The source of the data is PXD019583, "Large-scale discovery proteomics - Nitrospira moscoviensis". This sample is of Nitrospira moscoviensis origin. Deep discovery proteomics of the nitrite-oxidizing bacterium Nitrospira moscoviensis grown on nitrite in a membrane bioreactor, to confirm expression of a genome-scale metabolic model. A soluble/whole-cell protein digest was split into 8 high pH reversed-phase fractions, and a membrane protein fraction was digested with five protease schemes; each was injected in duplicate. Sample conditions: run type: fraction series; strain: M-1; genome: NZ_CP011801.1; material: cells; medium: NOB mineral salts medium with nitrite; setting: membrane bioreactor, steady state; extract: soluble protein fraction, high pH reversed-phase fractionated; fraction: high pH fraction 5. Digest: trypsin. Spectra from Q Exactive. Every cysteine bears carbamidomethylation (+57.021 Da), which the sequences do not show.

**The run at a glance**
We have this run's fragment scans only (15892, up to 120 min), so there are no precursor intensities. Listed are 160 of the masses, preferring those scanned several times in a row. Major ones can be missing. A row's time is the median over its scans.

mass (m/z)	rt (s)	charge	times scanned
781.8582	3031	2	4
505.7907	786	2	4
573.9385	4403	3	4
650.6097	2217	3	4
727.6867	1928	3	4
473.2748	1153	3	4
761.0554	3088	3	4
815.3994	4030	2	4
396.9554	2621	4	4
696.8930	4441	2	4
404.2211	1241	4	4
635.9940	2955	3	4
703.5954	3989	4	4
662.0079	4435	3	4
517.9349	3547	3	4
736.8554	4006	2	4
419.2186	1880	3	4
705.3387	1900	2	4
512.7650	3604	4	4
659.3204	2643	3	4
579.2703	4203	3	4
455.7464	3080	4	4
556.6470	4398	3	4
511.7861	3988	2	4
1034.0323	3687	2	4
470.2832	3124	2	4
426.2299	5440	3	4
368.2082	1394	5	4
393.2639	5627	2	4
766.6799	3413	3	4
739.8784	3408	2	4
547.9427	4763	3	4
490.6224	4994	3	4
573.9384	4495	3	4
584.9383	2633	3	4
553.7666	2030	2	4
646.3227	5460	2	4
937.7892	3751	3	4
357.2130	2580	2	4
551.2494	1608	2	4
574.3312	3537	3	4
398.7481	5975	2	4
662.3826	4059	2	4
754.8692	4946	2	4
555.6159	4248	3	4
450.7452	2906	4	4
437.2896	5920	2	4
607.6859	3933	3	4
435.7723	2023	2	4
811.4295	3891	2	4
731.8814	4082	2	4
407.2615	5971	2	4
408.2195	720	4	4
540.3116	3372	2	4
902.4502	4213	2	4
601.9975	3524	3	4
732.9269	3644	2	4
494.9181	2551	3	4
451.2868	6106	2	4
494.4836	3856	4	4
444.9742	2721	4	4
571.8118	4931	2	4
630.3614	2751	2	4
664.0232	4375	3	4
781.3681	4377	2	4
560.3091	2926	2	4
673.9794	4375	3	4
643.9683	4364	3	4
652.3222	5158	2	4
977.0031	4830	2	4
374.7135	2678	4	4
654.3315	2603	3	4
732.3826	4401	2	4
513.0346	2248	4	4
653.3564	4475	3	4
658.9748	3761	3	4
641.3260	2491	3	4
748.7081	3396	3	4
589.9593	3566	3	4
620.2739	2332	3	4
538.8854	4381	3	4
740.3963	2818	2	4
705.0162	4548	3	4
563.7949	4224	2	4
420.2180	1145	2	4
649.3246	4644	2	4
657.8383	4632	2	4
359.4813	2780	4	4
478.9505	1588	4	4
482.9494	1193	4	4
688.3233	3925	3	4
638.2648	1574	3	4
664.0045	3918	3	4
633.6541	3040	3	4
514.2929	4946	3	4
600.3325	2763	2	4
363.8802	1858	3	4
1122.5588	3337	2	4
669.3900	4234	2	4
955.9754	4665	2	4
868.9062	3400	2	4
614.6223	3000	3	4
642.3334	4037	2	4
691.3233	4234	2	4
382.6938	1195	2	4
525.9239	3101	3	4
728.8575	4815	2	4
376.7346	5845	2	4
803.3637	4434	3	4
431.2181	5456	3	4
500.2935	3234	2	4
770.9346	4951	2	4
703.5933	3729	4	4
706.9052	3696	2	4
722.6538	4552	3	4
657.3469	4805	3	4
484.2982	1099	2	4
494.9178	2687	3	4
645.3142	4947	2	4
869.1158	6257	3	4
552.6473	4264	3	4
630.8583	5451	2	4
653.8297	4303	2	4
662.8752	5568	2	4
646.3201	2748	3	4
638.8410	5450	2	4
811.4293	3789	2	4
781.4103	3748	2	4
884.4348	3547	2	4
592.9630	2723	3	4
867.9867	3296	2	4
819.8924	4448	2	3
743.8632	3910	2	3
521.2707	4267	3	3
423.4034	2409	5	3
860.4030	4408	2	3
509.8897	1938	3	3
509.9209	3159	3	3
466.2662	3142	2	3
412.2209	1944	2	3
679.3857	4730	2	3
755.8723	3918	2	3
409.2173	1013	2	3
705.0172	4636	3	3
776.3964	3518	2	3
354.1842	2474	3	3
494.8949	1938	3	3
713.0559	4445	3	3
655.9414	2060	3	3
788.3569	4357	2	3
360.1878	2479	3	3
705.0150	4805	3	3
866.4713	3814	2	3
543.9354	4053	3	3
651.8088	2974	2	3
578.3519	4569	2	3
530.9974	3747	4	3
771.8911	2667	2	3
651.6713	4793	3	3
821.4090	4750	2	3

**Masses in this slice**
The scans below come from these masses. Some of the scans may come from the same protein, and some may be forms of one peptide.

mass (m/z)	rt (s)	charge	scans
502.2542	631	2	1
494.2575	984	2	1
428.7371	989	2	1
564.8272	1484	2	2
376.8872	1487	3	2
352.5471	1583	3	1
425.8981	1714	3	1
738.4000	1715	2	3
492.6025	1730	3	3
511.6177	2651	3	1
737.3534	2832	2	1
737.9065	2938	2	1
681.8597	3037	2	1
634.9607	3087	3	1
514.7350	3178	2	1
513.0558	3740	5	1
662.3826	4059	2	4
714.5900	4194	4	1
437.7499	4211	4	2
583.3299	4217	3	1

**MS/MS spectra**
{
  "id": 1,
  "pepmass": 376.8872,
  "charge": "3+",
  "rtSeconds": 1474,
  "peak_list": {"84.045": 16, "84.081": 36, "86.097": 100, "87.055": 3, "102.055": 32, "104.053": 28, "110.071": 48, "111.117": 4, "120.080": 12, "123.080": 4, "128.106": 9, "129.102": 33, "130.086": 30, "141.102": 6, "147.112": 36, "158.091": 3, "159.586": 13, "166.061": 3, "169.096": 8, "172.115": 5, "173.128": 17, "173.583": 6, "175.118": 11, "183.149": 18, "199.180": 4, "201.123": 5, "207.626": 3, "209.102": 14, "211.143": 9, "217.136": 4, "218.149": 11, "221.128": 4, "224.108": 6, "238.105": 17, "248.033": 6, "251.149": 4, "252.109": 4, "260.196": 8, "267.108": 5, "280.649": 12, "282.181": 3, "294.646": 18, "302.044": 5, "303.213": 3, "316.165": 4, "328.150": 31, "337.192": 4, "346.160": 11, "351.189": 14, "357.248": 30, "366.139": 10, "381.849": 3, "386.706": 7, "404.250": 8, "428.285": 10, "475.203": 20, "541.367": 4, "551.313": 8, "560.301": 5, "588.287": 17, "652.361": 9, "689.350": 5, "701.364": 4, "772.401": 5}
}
Fragment annotation: {"y1": 147.112, "y2": 260.196, "y3": 357.248, "y4": 428.285, "y5": 541.367, "b2": 209.102, "b3": 346.160, "b3 2+": 173.583, "b4": 475.203, "b4 2+": 238.105, "b5": 588.287, "b5 2+": 294.646, "b6": 701.364, "b6 2+": 351.189, "b7": 772.401, "b7 2+": 386.706, "y1-H2O": 129.102, "y1-NH3": 130.086, "b3-H2O": 328.150, "int. AP-CO": 141.102, "int. AP": 169.096, "int. PL-CO": 183.149, "int. PL": 211.143, "int. HE": 267.108, "int. LAP": 282.181, "Imm-E-H2O": 84.045, "Imm-K-NH3": 84.081, "Imm-L/I": 86.097, "Imm-E": 102.055, "Imm-H": 110.071}
Call: HAHELLAPLK, probability 0.99
From: peptidylprolyl isomerase (NITMOv2_4628, A0A0K2GJH1)

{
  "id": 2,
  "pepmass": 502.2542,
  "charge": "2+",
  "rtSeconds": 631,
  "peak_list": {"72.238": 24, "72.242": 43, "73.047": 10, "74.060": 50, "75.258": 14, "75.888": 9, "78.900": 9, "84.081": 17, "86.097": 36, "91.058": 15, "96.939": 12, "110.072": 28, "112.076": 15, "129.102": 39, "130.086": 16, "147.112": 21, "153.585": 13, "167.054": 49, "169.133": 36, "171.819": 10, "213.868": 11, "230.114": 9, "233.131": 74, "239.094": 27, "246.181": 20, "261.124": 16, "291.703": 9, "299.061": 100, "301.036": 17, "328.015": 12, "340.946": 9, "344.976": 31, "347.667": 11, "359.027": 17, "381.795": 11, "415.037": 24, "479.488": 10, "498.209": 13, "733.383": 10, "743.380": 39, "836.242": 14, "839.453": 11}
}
Fragment annotation: {"y1": 147.112, "y2": 246.181, "y6": 743.380, "b2": 261.124, "y1-H2O": 129.102, "y1-NH3": 130.086, "y7-NH3": 839.453, "a2": 233.131, "Imm-T": 74.060, "Imm-K-NH3": 84.081, "Imm-L/I": 86.097, "Imm-H": 110.072}
Call: M[Oxidation]ITQMHVK, probability 0.90
From: BFN domain-containing protein (NITMOv2_1764, A0A0K2GBD7)

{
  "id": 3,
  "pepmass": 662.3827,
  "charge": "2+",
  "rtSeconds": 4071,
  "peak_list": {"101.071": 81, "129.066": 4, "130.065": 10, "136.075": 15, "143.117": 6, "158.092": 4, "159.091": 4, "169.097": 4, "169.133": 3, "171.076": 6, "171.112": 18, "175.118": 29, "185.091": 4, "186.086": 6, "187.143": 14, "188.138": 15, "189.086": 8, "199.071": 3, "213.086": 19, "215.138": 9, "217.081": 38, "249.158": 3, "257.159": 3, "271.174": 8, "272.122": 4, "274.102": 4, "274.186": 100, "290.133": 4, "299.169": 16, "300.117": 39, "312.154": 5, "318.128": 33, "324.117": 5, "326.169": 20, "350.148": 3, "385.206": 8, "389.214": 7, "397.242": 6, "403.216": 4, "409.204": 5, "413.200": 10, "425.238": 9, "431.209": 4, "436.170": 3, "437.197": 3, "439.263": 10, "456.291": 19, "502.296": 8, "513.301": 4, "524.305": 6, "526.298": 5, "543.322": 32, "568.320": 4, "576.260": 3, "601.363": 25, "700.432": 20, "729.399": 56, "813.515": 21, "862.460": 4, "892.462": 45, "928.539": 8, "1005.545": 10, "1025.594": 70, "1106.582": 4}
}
Fragment annotation: {"y1": 175.118, "y2": 274.186, "y3": 389.214, "y4": 502.296, "y5": 601.363, "y6": 700.432, "y7": 813.515, "y8": 928.539, "y9": 1025.594, "y9 2+": 513.301, "b2": 171.112, "b3": 299.169, "y1-NH3": 158.092, "y2-NH3": 257.159, "y10-H2O 2+": 568.320, "a2": 143.117, "a3": 271.174, "int. PDL": 326.169, "int. PDLV": 425.238, "int. PDLVV": 524.305, "Imm-Q": 101.071}
Call: LGQPDLVVIDVR, probability 0.99
From: Sulfurtransferase (NITMOv2_3597, A0A0K2GGM9)
Likely co-fragmented peptide: TDTLYWSPALR/2 at m/z 661.84, with b2 217.081, b3 318.128, b4 431.209, y4 456.291, y5 543.322, y6 729.399, y7 892.462, y8 1005.545

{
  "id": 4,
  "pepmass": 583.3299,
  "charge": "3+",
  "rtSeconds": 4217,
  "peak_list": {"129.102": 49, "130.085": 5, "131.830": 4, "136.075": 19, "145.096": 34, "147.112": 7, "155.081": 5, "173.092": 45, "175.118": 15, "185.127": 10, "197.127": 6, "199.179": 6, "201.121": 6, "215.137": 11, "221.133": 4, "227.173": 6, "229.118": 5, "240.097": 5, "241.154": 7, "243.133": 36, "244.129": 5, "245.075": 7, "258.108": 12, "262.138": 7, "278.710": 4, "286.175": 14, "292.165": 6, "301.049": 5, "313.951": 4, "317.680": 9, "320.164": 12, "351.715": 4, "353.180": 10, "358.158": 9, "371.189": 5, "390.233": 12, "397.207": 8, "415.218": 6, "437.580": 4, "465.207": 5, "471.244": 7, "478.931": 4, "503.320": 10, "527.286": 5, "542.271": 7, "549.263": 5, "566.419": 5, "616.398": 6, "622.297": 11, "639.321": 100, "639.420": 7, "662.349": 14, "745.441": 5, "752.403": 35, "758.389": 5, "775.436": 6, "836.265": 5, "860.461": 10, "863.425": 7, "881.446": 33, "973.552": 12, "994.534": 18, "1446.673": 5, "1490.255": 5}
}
Fragment annotation: {"y1": 147.112, "y2": 262.138, "y3": 390.233, "y4": 503.320, "y5": 616.398, "y6": 745.441, "y7": 860.461, "y8": 973.552, "b2": 292.165, "b4": 549.263, "b5": 662.349, "b6": 775.436, "y1-H2O": 129.102, "y1-NH3": 130.085, "y2-H2O": 244.129, "Imm-Y": 136.075}
Call: YKEQLILDELLKDK, probability 0.99
From: peptidylprolyl isomerase (NITMOv2_4628, A0A0K2GJH1)
Likely co-fragmented peptide: TALELPGYFR/2 at m/z 583.81, with b2 173.092, y1 175.118, b3 286.175, b4 415.218, y4 542.271, y5 639.321, y6 752.403, y7 881.446, y8 994.534

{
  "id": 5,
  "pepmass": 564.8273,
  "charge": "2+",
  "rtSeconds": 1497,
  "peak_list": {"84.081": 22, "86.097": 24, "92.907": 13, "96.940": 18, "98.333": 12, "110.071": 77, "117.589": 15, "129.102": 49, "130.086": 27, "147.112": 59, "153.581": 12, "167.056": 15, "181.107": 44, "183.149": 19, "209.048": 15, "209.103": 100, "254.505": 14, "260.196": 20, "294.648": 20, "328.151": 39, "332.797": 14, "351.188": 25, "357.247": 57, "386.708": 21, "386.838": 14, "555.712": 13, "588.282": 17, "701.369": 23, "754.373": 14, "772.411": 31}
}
The same neutral mass as scan 1, at another charge and at about the same time. Shared peaks include that scan's b5 2+, b6, b6 2+, b7, b7 2+, y1, y2 and y3.
Fragment annotation: {"y1": 147.112, "y2": 260.196, "y3": 357.247, "b2": 209.103, "b5": 588.282, "b5 2+": 294.648, "b6": 701.369, "b6 2+": 351.188, "b7": 772.411, "b7 2+": 386.708, "y1-H2O": 129.102, "y1-NH3": 130.086, "b3-H2O": 328.151, "a2": 181.107, "Imm-K-NH3": 84.081, "Imm-L/I": 86.097, "Imm-H": 110.071}
Call: HAHELLAPLK, probability 0.99
From: peptidylprolyl isomerase (NITMOv2_4628, A0A0K2GJH1)

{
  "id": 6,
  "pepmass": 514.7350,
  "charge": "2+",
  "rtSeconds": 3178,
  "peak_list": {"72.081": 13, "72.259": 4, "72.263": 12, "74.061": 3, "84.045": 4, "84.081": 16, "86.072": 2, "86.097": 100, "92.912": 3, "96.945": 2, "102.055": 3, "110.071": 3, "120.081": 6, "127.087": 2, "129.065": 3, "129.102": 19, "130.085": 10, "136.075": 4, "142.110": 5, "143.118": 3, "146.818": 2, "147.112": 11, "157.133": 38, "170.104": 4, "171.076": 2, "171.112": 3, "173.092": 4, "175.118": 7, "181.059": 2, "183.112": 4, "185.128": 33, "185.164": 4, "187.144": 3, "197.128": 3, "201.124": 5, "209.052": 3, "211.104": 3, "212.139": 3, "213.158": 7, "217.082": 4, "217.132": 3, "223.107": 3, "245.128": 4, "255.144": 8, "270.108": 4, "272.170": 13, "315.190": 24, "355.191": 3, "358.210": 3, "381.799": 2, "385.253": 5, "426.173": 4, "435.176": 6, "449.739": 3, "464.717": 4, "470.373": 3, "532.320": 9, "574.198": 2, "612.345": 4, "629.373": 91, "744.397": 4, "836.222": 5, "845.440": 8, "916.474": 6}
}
Fragment annotation: no ion series assigned
Call: no confident match

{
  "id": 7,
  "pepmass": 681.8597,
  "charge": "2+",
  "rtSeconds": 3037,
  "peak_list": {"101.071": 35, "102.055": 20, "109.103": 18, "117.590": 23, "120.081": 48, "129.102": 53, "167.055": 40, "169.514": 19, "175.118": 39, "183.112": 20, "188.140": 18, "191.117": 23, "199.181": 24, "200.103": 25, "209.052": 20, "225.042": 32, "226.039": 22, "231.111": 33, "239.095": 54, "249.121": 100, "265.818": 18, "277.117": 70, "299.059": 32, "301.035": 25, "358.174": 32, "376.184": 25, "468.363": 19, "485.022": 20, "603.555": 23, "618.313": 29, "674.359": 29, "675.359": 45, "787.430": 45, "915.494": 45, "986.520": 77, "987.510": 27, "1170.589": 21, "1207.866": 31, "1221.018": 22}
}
Fragment annotation: {"y1": 175.118, "y6": 674.359, "y7": 787.430, "y8": 915.494, "y9": 986.520, "b2": 277.117, "b3": 376.184, "b3-H2O": 358.174, "b11-NH3": 1170.589, "a1": 102.055, "a2": 249.121, "int. AQ": 200.103, "Imm-Q": 101.071, "Imm-F": 120.081, "y6 13C": 675.359}
Call: EFVAQLQQATAR isolated at M+1, probability 0.99
From: Uncharacterized protein (NITMOv2_2883, A0A0K2GEK4)

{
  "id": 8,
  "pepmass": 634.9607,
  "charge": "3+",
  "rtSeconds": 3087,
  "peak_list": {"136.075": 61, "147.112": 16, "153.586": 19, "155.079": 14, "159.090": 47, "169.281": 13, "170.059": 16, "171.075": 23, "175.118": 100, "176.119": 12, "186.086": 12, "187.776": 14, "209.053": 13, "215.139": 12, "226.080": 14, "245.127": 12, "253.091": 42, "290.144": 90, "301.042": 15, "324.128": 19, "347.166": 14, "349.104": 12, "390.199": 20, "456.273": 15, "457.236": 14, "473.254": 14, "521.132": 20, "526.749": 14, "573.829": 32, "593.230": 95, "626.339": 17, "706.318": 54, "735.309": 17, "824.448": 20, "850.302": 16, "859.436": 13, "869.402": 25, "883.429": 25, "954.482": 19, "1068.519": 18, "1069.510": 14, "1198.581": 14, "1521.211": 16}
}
Fragment annotation: {"y1": 175.118, "y2": 290.144, "y5": 593.230, "y6": 706.318, "b3": 456.273, "b8": 883.429, "b9": 954.482, "b10": 1068.519, "int. AN": 186.086, "Imm-W": 159.090, "y1 13C": 176.119}
Call: WLRPSEGGANELGMDDR, probability 0.99
From: Uncharacterized protein (NITMOv2_2883, A0A0K2GEK4)

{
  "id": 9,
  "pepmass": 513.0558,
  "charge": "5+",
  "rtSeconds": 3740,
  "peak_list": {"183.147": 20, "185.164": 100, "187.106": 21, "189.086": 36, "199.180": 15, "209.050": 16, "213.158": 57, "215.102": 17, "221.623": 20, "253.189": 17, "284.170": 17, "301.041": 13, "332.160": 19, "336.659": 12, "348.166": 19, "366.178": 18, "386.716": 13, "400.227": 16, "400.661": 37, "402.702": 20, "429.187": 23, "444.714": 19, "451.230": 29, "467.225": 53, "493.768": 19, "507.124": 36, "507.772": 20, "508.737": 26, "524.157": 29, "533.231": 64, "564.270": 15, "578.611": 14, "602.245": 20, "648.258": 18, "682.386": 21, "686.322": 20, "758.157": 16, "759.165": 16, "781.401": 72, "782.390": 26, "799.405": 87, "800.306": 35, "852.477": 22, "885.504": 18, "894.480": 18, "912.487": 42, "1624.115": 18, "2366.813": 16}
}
Fragment annotation: no ion series assigned
Call: no confident match

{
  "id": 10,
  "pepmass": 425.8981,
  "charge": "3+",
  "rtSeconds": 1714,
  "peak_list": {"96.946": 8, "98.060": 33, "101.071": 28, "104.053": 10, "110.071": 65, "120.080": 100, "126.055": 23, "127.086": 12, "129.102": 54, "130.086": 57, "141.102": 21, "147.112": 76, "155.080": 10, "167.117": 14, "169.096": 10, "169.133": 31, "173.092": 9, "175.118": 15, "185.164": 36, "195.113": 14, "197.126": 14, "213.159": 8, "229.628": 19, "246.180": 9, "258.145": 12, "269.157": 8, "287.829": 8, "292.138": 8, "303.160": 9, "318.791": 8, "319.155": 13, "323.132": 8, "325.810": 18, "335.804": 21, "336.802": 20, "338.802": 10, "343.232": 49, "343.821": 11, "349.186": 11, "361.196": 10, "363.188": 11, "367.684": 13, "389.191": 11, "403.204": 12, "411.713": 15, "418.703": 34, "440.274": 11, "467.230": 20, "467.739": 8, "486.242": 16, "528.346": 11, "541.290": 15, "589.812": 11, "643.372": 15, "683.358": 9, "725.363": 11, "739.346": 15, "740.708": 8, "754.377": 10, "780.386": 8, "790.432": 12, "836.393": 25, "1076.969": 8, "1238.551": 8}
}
Fragment annotation: {"y1": 147.112, "y2": 246.180, "y3": 343.232, "y6": 643.372, "y7": 790.432, "y10 2+": 541.290, "y10 3+": 361.196, "y11 2+": 589.812, "b2": 195.113, "b4": 349.186, "b5": 486.242, "b7 2+": 367.684, "b8 2+": 403.204, "b9 2+": 467.230, "y1-H2O": 129.102, "y1-NH3": 130.086, "a2": 167.117, "int. PG-CO": 127.086, "int. PG": 155.080, "int. PV-CO": 169.133, "int. TA": 173.092, "int. PV": 197.126, "int. PGH": 292.138, "int. PPGH": 389.191, "Imm-Q": 101.071, "Imm-H": 110.071, "Imm-F": 120.080}
Call: PPPGHFTAQPVK, probability 0.99
From: Sulfurtransferase (NITMOv2_3597, A0A0K2GGM9)

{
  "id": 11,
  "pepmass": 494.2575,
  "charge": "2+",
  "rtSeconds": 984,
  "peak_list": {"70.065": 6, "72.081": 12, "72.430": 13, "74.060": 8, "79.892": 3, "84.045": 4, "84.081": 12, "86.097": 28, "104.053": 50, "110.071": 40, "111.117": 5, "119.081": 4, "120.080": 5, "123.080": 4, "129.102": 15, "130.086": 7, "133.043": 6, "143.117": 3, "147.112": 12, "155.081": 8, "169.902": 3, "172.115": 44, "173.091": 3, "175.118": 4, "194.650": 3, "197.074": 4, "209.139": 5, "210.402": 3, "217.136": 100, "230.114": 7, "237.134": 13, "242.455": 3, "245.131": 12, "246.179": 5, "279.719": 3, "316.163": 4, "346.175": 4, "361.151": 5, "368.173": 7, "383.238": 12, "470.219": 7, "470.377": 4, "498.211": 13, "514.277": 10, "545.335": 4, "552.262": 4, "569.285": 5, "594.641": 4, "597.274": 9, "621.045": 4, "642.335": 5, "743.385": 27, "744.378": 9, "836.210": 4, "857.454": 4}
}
Relative to scan 2, this peptide measures about 15.99 Da lighter. The peaks in common include scan 2's y1, y2 and y6. Shifted by that mass: scan 2's b2 to 245.131.
Fragment annotation: {"y1": 147.112, "y2": 246.179, "y3": 383.238, "y4": 514.277, "y5": 642.335, "y6": 743.385, "b2": 245.131, "b3": 346.175, "y1-H2O": 129.102, "y1-NH3": 130.086, "a2": 217.136, "int. HV-CO": 209.139, "int. TQ": 230.114, "int. HV": 237.134, "int. TQM": 361.151, "int. MHV": 368.173, "int. TQMH": 498.211, "Imm-V": 72.081, "Imm-T": 74.060, "Imm-Q-NH3": 84.045, "Imm-K-NH3": 84.081, "Imm-L/I": 86.097, "Imm-M": 104.053, "Imm-H": 110.071}
Call: MITQMHVK, probability 0.99
From: BFN domain-containing protein (NITMOv2_1764, A0A0K2GBD7)

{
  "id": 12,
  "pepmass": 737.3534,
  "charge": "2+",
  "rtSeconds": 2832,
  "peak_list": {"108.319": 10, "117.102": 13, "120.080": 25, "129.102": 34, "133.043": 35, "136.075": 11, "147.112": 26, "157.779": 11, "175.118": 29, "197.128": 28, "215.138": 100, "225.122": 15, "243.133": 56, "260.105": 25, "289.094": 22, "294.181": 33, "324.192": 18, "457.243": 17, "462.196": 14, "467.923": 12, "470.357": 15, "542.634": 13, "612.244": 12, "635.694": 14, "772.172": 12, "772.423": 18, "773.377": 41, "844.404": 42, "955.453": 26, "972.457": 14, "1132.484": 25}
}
Fragment annotation: {"y1": 147.112, "y2": 294.181, "y3": 457.243, "y7": 773.377, "b2": 243.133, "y1-H2O": 129.102, "y9-NH3": 955.453, "b2-H2O": 225.122, "b3-H2O": 324.192, "a2": 215.138, "int. VC": 260.105, "int. CQ": 289.094, "Imm-F": 120.080, "Imm-C(cam)": 133.043, "Imm-Y": 136.075}
Call: EIVCQAGGTTYFK, probability 0.99
From: Uncharacterized protein (NITMOv2_2883, A0A0K2GEK4)

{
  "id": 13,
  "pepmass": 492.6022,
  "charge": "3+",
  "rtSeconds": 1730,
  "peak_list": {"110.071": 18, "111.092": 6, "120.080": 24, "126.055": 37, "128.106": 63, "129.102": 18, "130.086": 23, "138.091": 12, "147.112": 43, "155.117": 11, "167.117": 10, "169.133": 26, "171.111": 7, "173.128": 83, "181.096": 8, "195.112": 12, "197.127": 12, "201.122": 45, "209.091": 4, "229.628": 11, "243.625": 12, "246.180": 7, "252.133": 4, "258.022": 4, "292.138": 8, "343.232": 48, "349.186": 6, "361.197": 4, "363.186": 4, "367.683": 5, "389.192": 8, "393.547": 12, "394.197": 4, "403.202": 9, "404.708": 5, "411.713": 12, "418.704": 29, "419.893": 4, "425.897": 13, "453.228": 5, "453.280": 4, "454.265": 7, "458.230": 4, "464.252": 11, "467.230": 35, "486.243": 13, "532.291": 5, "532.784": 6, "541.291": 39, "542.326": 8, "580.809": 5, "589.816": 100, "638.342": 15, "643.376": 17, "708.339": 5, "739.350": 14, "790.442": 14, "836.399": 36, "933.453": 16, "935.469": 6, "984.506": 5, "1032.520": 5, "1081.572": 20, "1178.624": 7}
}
Relative to scan 10, the neutral mass is about 200.11 Da heavier. The peaks in common include scan 10's y1, y2, y3, y6, y7, y10 2+ and y11 2+.
Fragment annotation: {"y1": 147.112, "y2": 246.180, "y3": 343.232, "y5": 542.326, "y6": 643.376, "y7": 790.442, "y8 2+": 464.252, "y10": 1081.572, "y10 2+": 541.291, "y11": 1178.624, "y11 2+": 589.816, "y11 3+": 393.547, "y12 2+": 638.342, "y12 3+": 425.897, "b2": 201.122, "y1-H2O": 129.102, "y1-NH3": 130.086, "y4-H2O": 453.280, "y4-NH3": 454.265, "y11-H2O 2+": 580.809, "a2": 173.128, "int. PP-CO": 167.117, "int. PV-CO": 169.133, "int. PP": 195.112, "int. PV": 197.127, "int. PPG": 252.133, "int. PGH": 292.138, "int. PPPG": 349.186, "int. PPGH": 389.192, "int. PPPGH": 486.243, "Imm-H": 110.071, "Imm-F": 120.080}
Call: VTPPPGHFTAQPVK, probability 0.99
From: Sulfurtransferase (NITMOv2_3597, A0A0K2GGM9)

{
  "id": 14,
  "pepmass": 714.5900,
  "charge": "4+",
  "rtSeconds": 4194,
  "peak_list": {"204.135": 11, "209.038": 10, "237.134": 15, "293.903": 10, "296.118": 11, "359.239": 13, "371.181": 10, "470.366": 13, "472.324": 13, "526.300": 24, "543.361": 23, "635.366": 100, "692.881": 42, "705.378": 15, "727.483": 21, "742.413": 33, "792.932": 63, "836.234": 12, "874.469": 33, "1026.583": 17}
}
Fragment annotation: {"y3": 359.239, "y4": 472.324, "y5": 543.361, "y7": 727.483, "y10": 1026.583, "y12 2+": 635.366, "y13 2+": 692.881, "y14 2+": 742.413, "y15 2+": 792.932, "y16 2+": 874.469, "b2": 237.134}
Call: VHM[Oxidation]TYEDSEYTVDSRPSDAIALALR, probability 0.90
From: BFN domain-containing protein (NITMOv2_1764, A0A0K2GBD7)

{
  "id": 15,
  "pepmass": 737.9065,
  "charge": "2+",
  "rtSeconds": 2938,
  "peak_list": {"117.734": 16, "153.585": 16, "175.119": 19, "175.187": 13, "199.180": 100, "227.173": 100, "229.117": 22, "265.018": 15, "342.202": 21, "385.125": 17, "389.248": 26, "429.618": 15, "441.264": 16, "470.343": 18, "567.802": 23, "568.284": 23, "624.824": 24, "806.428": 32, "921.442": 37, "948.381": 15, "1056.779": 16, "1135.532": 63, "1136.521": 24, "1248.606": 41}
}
Fragment annotation: {"y1": 175.119, "y3": 389.248, "y7": 806.428, "y10 2+": 568.284, "y11 2+": 624.824, "b2": 227.173, "a2": 199.180, "int. ID": 229.117, "int. LID": 342.202}
Call: ILIDVDSSKDTLR, probability 0.90
From: Uncharacterized protein (NITMOv2_2883, A0A0K2GEK4)

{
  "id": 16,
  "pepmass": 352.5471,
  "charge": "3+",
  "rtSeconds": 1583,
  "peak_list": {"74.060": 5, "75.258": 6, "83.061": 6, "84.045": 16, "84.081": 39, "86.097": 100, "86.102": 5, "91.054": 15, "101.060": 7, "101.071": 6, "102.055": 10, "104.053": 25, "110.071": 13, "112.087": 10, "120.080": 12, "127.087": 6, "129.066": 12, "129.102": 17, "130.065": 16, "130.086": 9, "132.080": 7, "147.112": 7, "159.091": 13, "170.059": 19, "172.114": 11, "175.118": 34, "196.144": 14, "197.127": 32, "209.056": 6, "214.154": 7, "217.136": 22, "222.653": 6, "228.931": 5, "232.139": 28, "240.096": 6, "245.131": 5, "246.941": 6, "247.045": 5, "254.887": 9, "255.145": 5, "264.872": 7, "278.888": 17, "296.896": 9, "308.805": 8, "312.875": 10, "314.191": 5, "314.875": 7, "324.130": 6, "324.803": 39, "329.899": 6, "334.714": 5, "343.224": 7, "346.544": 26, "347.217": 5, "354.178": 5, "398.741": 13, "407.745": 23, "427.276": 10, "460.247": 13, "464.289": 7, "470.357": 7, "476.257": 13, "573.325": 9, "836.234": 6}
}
Fragment annotation: {"y1": 175.118, "y3 2+": 222.653, "y5 2+": 343.224, "y6 2+": 407.745, "y7 2+": 464.289, "y2-NH3": 314.191, "y3-NH3": 427.276, "y5-NH3 2+": 334.714, "y6-H2O 2+": 398.741, "a1": 101.071, "a2": 214.154, "precursor-H2O 3+": 346.544, "Imm-E-H2O": 84.045, "Imm-L/I": 86.097, "Imm-E": 102.055, "Imm-R-NH3": 112.087}
Call: QIEQILRR, probability 0.99
From: Sulfurtransferase (NITMOv2_3597, A0A0K2GGM9)

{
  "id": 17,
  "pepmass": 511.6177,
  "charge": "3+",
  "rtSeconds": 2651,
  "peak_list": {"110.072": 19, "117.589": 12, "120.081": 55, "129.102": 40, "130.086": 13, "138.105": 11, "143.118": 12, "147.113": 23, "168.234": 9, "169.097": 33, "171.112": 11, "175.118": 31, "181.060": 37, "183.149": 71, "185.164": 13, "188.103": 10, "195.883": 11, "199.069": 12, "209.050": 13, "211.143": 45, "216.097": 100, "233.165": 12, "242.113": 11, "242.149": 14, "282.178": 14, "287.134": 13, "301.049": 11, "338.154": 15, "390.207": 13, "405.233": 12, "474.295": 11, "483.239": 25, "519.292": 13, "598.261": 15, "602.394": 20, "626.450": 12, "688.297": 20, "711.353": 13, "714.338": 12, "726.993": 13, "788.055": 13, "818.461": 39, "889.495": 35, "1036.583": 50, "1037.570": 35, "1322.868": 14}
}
Fragment annotation: {"y1": 147.113, "y5": 602.394, "y7": 818.461, "y8": 889.495, "y9": 1036.583, "b2": 216.097, "b3": 287.134, "y1-H2O": 129.102, "y1-NH3": 130.086, "b2-NH3": 199.069, "a2": 188.103, "int. API": 282.178, "Imm-F": 120.081}
Call: SQAPIFASESVIRK, probability 0.99
From: BFN domain-containing protein (NITMOv2_1764, A0A0K2GBD7)

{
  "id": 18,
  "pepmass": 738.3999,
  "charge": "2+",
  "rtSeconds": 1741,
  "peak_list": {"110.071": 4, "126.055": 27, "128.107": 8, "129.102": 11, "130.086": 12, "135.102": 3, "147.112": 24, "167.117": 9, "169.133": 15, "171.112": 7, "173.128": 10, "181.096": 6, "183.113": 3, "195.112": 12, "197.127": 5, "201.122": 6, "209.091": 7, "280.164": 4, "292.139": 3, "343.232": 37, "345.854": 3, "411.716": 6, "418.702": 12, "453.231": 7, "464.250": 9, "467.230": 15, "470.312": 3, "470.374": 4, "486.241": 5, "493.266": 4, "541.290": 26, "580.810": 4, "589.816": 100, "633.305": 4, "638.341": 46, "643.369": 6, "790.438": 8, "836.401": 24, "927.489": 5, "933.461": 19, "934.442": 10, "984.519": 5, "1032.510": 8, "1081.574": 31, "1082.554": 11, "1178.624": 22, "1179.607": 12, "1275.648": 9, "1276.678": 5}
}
The same neutral mass as scan 13, in a different charge state and at about the same time. The peaks in common include that scan's y6, y7, y8 2+, y10, y10 2+, y11, y11 2+ and y12 2+.
Fragment annotation: {"y1": 147.112, "y3": 343.232, "y6": 643.369, "y7": 790.438, "y8 2+": 464.250, "y9": 984.519, "y10": 1081.574, "y10 2+": 541.290, "y11": 1178.624, "y11 2+": 589.816, "y12 2+": 638.341, "b2": 201.122, "y1-H2O": 129.102, "y1-NH3": 130.086, "y11-H2O 2+": 580.810, "b2-H2O": 183.113, "b3-H2O": 280.164, "a2": 173.128, "int. PP-CO": 167.117, "int. PV-CO": 169.133, "int. PP": 195.112, "int. PV": 197.127, "int. PGH": 292.139, "int. PPPGH": 486.241, "Imm-H": 110.071}
Call: VTPPPGHFTAQPVK, probability 0.99
From: Sulfurtransferase (NITMOv2_3597, A0A0K2GGM9)

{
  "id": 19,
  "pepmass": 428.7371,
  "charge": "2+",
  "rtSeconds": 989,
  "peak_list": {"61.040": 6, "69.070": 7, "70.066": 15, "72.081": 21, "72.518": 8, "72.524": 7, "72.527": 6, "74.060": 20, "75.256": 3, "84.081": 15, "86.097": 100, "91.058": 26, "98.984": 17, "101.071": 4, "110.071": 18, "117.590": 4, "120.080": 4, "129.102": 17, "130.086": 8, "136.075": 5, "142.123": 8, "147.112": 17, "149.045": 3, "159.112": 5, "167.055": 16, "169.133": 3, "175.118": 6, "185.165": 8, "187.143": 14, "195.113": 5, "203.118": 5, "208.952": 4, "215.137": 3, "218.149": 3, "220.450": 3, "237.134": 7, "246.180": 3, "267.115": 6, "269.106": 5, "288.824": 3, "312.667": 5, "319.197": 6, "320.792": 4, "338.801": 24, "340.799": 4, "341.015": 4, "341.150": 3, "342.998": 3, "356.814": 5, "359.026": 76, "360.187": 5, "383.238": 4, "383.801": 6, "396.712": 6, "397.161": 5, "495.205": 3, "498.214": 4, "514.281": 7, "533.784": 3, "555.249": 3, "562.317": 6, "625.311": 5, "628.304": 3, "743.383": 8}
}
Relative to scan 11, the neutral mass is about 131.04 Da lighter. The peaks in common include scan 11's y1, y2, y3, y4 and y6. Shifted by that mass: that scan's b3 to 215.137 (b2 here).
Fragment annotation: {"y1": 147.112, "y2": 246.180, "y3": 383.238, "y4": 514.281, "y6": 743.383, "b2": 215.137, "y1-H2O": 129.102, "y1-NH3": 130.086, "y5-NH3": 625.311, "a2": 187.143, "int. QMH": 397.161, "int. TQMH": 498.214, "Imm-V": 72.081, "Imm-T": 74.060, "Imm-K-NH3": 84.081, "Imm-L/I": 86.097, "Imm-Q": 101.071, "Imm-H": 110.071}
Call: ITQMHVK, probability 0.99
From: BFN domain-containing protein (NITMOv2_1764, A0A0K2GBD7)

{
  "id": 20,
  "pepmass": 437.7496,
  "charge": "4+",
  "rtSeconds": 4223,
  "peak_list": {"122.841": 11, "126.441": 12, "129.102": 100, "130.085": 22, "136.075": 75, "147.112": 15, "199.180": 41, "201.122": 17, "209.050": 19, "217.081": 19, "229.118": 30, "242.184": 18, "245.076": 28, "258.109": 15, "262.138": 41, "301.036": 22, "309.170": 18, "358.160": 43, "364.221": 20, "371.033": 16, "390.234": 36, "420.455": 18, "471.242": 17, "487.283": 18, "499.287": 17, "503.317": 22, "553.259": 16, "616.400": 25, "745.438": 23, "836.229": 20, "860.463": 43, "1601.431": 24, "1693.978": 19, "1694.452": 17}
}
Same neutral mass as scan 4, at another charge and at about the same time. The peaks in common include that scan's y1, y2, y3, y4, y5, y6 and y7.
Fragment annotation: {"y1": 147.112, "y2": 262.138, "y3": 390.234, "y4": 503.317, "y5": 616.400, "y6": 745.438, "y7": 860.463, "y8 2+": 487.283, "y1-H2O": 129.102, "y1-NH3": 130.085, "y6-H2O 2+": 364.221, "int. LDE": 358.160, "int. ILDE": 471.242, "int. KEQL": 499.287, "Imm-Y": 136.075}
Call: YKEQLILDELLKDK, probability 0.99
From: peptidylprolyl isomerase (NITMOv2_4628, A0A0K2GJH1)

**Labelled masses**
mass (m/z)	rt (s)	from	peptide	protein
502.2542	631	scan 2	M[Oxidation]ITQMHVK	BFN domain-containing protein (A0A0K2GBD7)
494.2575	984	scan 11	MITQMHVK	BFN domain-containing protein (A0A0K2GBD7)
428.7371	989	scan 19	ITQMHVK	BFN domain-containing protein (A0A0K2GBD7)
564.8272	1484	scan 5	HAHELLAPLK	peptidylprolyl isomerase (A0A0K2GJH1)
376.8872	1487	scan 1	HAHELLAPLK	peptidylprolyl isomerase (A0A0K2GJH1)
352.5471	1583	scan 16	QIEQILRR	Sulfurtransferase (A0A0K2GGM9)
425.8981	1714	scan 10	PPPGHFTAQPVK	Sulfurtransferase (A0A0K2GGM9)
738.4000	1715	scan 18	VTPPPGHFTAQPVK	Sulfurtransferase (A0A0K2GGM9)
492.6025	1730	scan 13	VTPPPGHFTAQPVK	Sulfurtransferase (A0A0K2GGM9)
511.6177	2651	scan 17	SQAPIFASESVIRK	BFN domain-containing protein (A0A0K2GBD7)
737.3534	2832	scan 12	EIVCQAGGTTYFK	Uncharacterized protein (A0A0K2GEK4)
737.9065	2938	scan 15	ILIDVDSSKDTLR	Uncharacterized protein (A0A0K2GEK4)
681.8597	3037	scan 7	EFVAQLQQATAR isolated at M+1	Uncharacterized protein (A0A0K2GEK4)
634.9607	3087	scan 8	WLRPSEGGANELGMDDR	Uncharacterized protein (A0A0K2GEK4)
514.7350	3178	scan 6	unassigned	-
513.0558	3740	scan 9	unassigned	-
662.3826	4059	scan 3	LGQPDLVVIDVR	Sulfurtransferase (A0A0K2GGM9)
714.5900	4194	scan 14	VHM[Oxidation]TYEDSEYTVDSRPSDAIALALR	BFN domain-containing protein (A0A0K2GBD7)
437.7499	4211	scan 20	YKEQLILDELLKDK	peptidylprolyl isomerase (A0A0K2GJH1)
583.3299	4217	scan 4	YKEQLILDELLKDK	peptidylprolyl isomerase (A0A0K2GJH1)

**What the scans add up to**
- Scans 1, 4, 5 and 20: 2 peptides of peptidylprolyl isomerase (NITMOv2_4628, A0A0K2GJH1). These scans cover residues 105-118 and 137-146 of its 292 residues.
- Scans 2, 11, 14, 17 and 19: 4 peptides of BFN domain-containing protein (NITMOv2_1764, A0A0K2GBD7). These scans cover residues 1-8 and 90-128 of its 151 residues.
- Scans 3, 10, 13, 16 and 18: 4 peptides of Sulfurtransferase (NITMOv2_3597, A0A0K2GGM9). These scans cover residues 16-27, 66-73 and 132-145 of its 292 residues.
- Scans 7, 8, 12 and 15: 4 peptides of Uncharacterized protein (NITMOv2_2883, A0A0K2GEK4). These scans cover residues 63-75, 88-100, 209-225 and 363-374 of its 388 residues.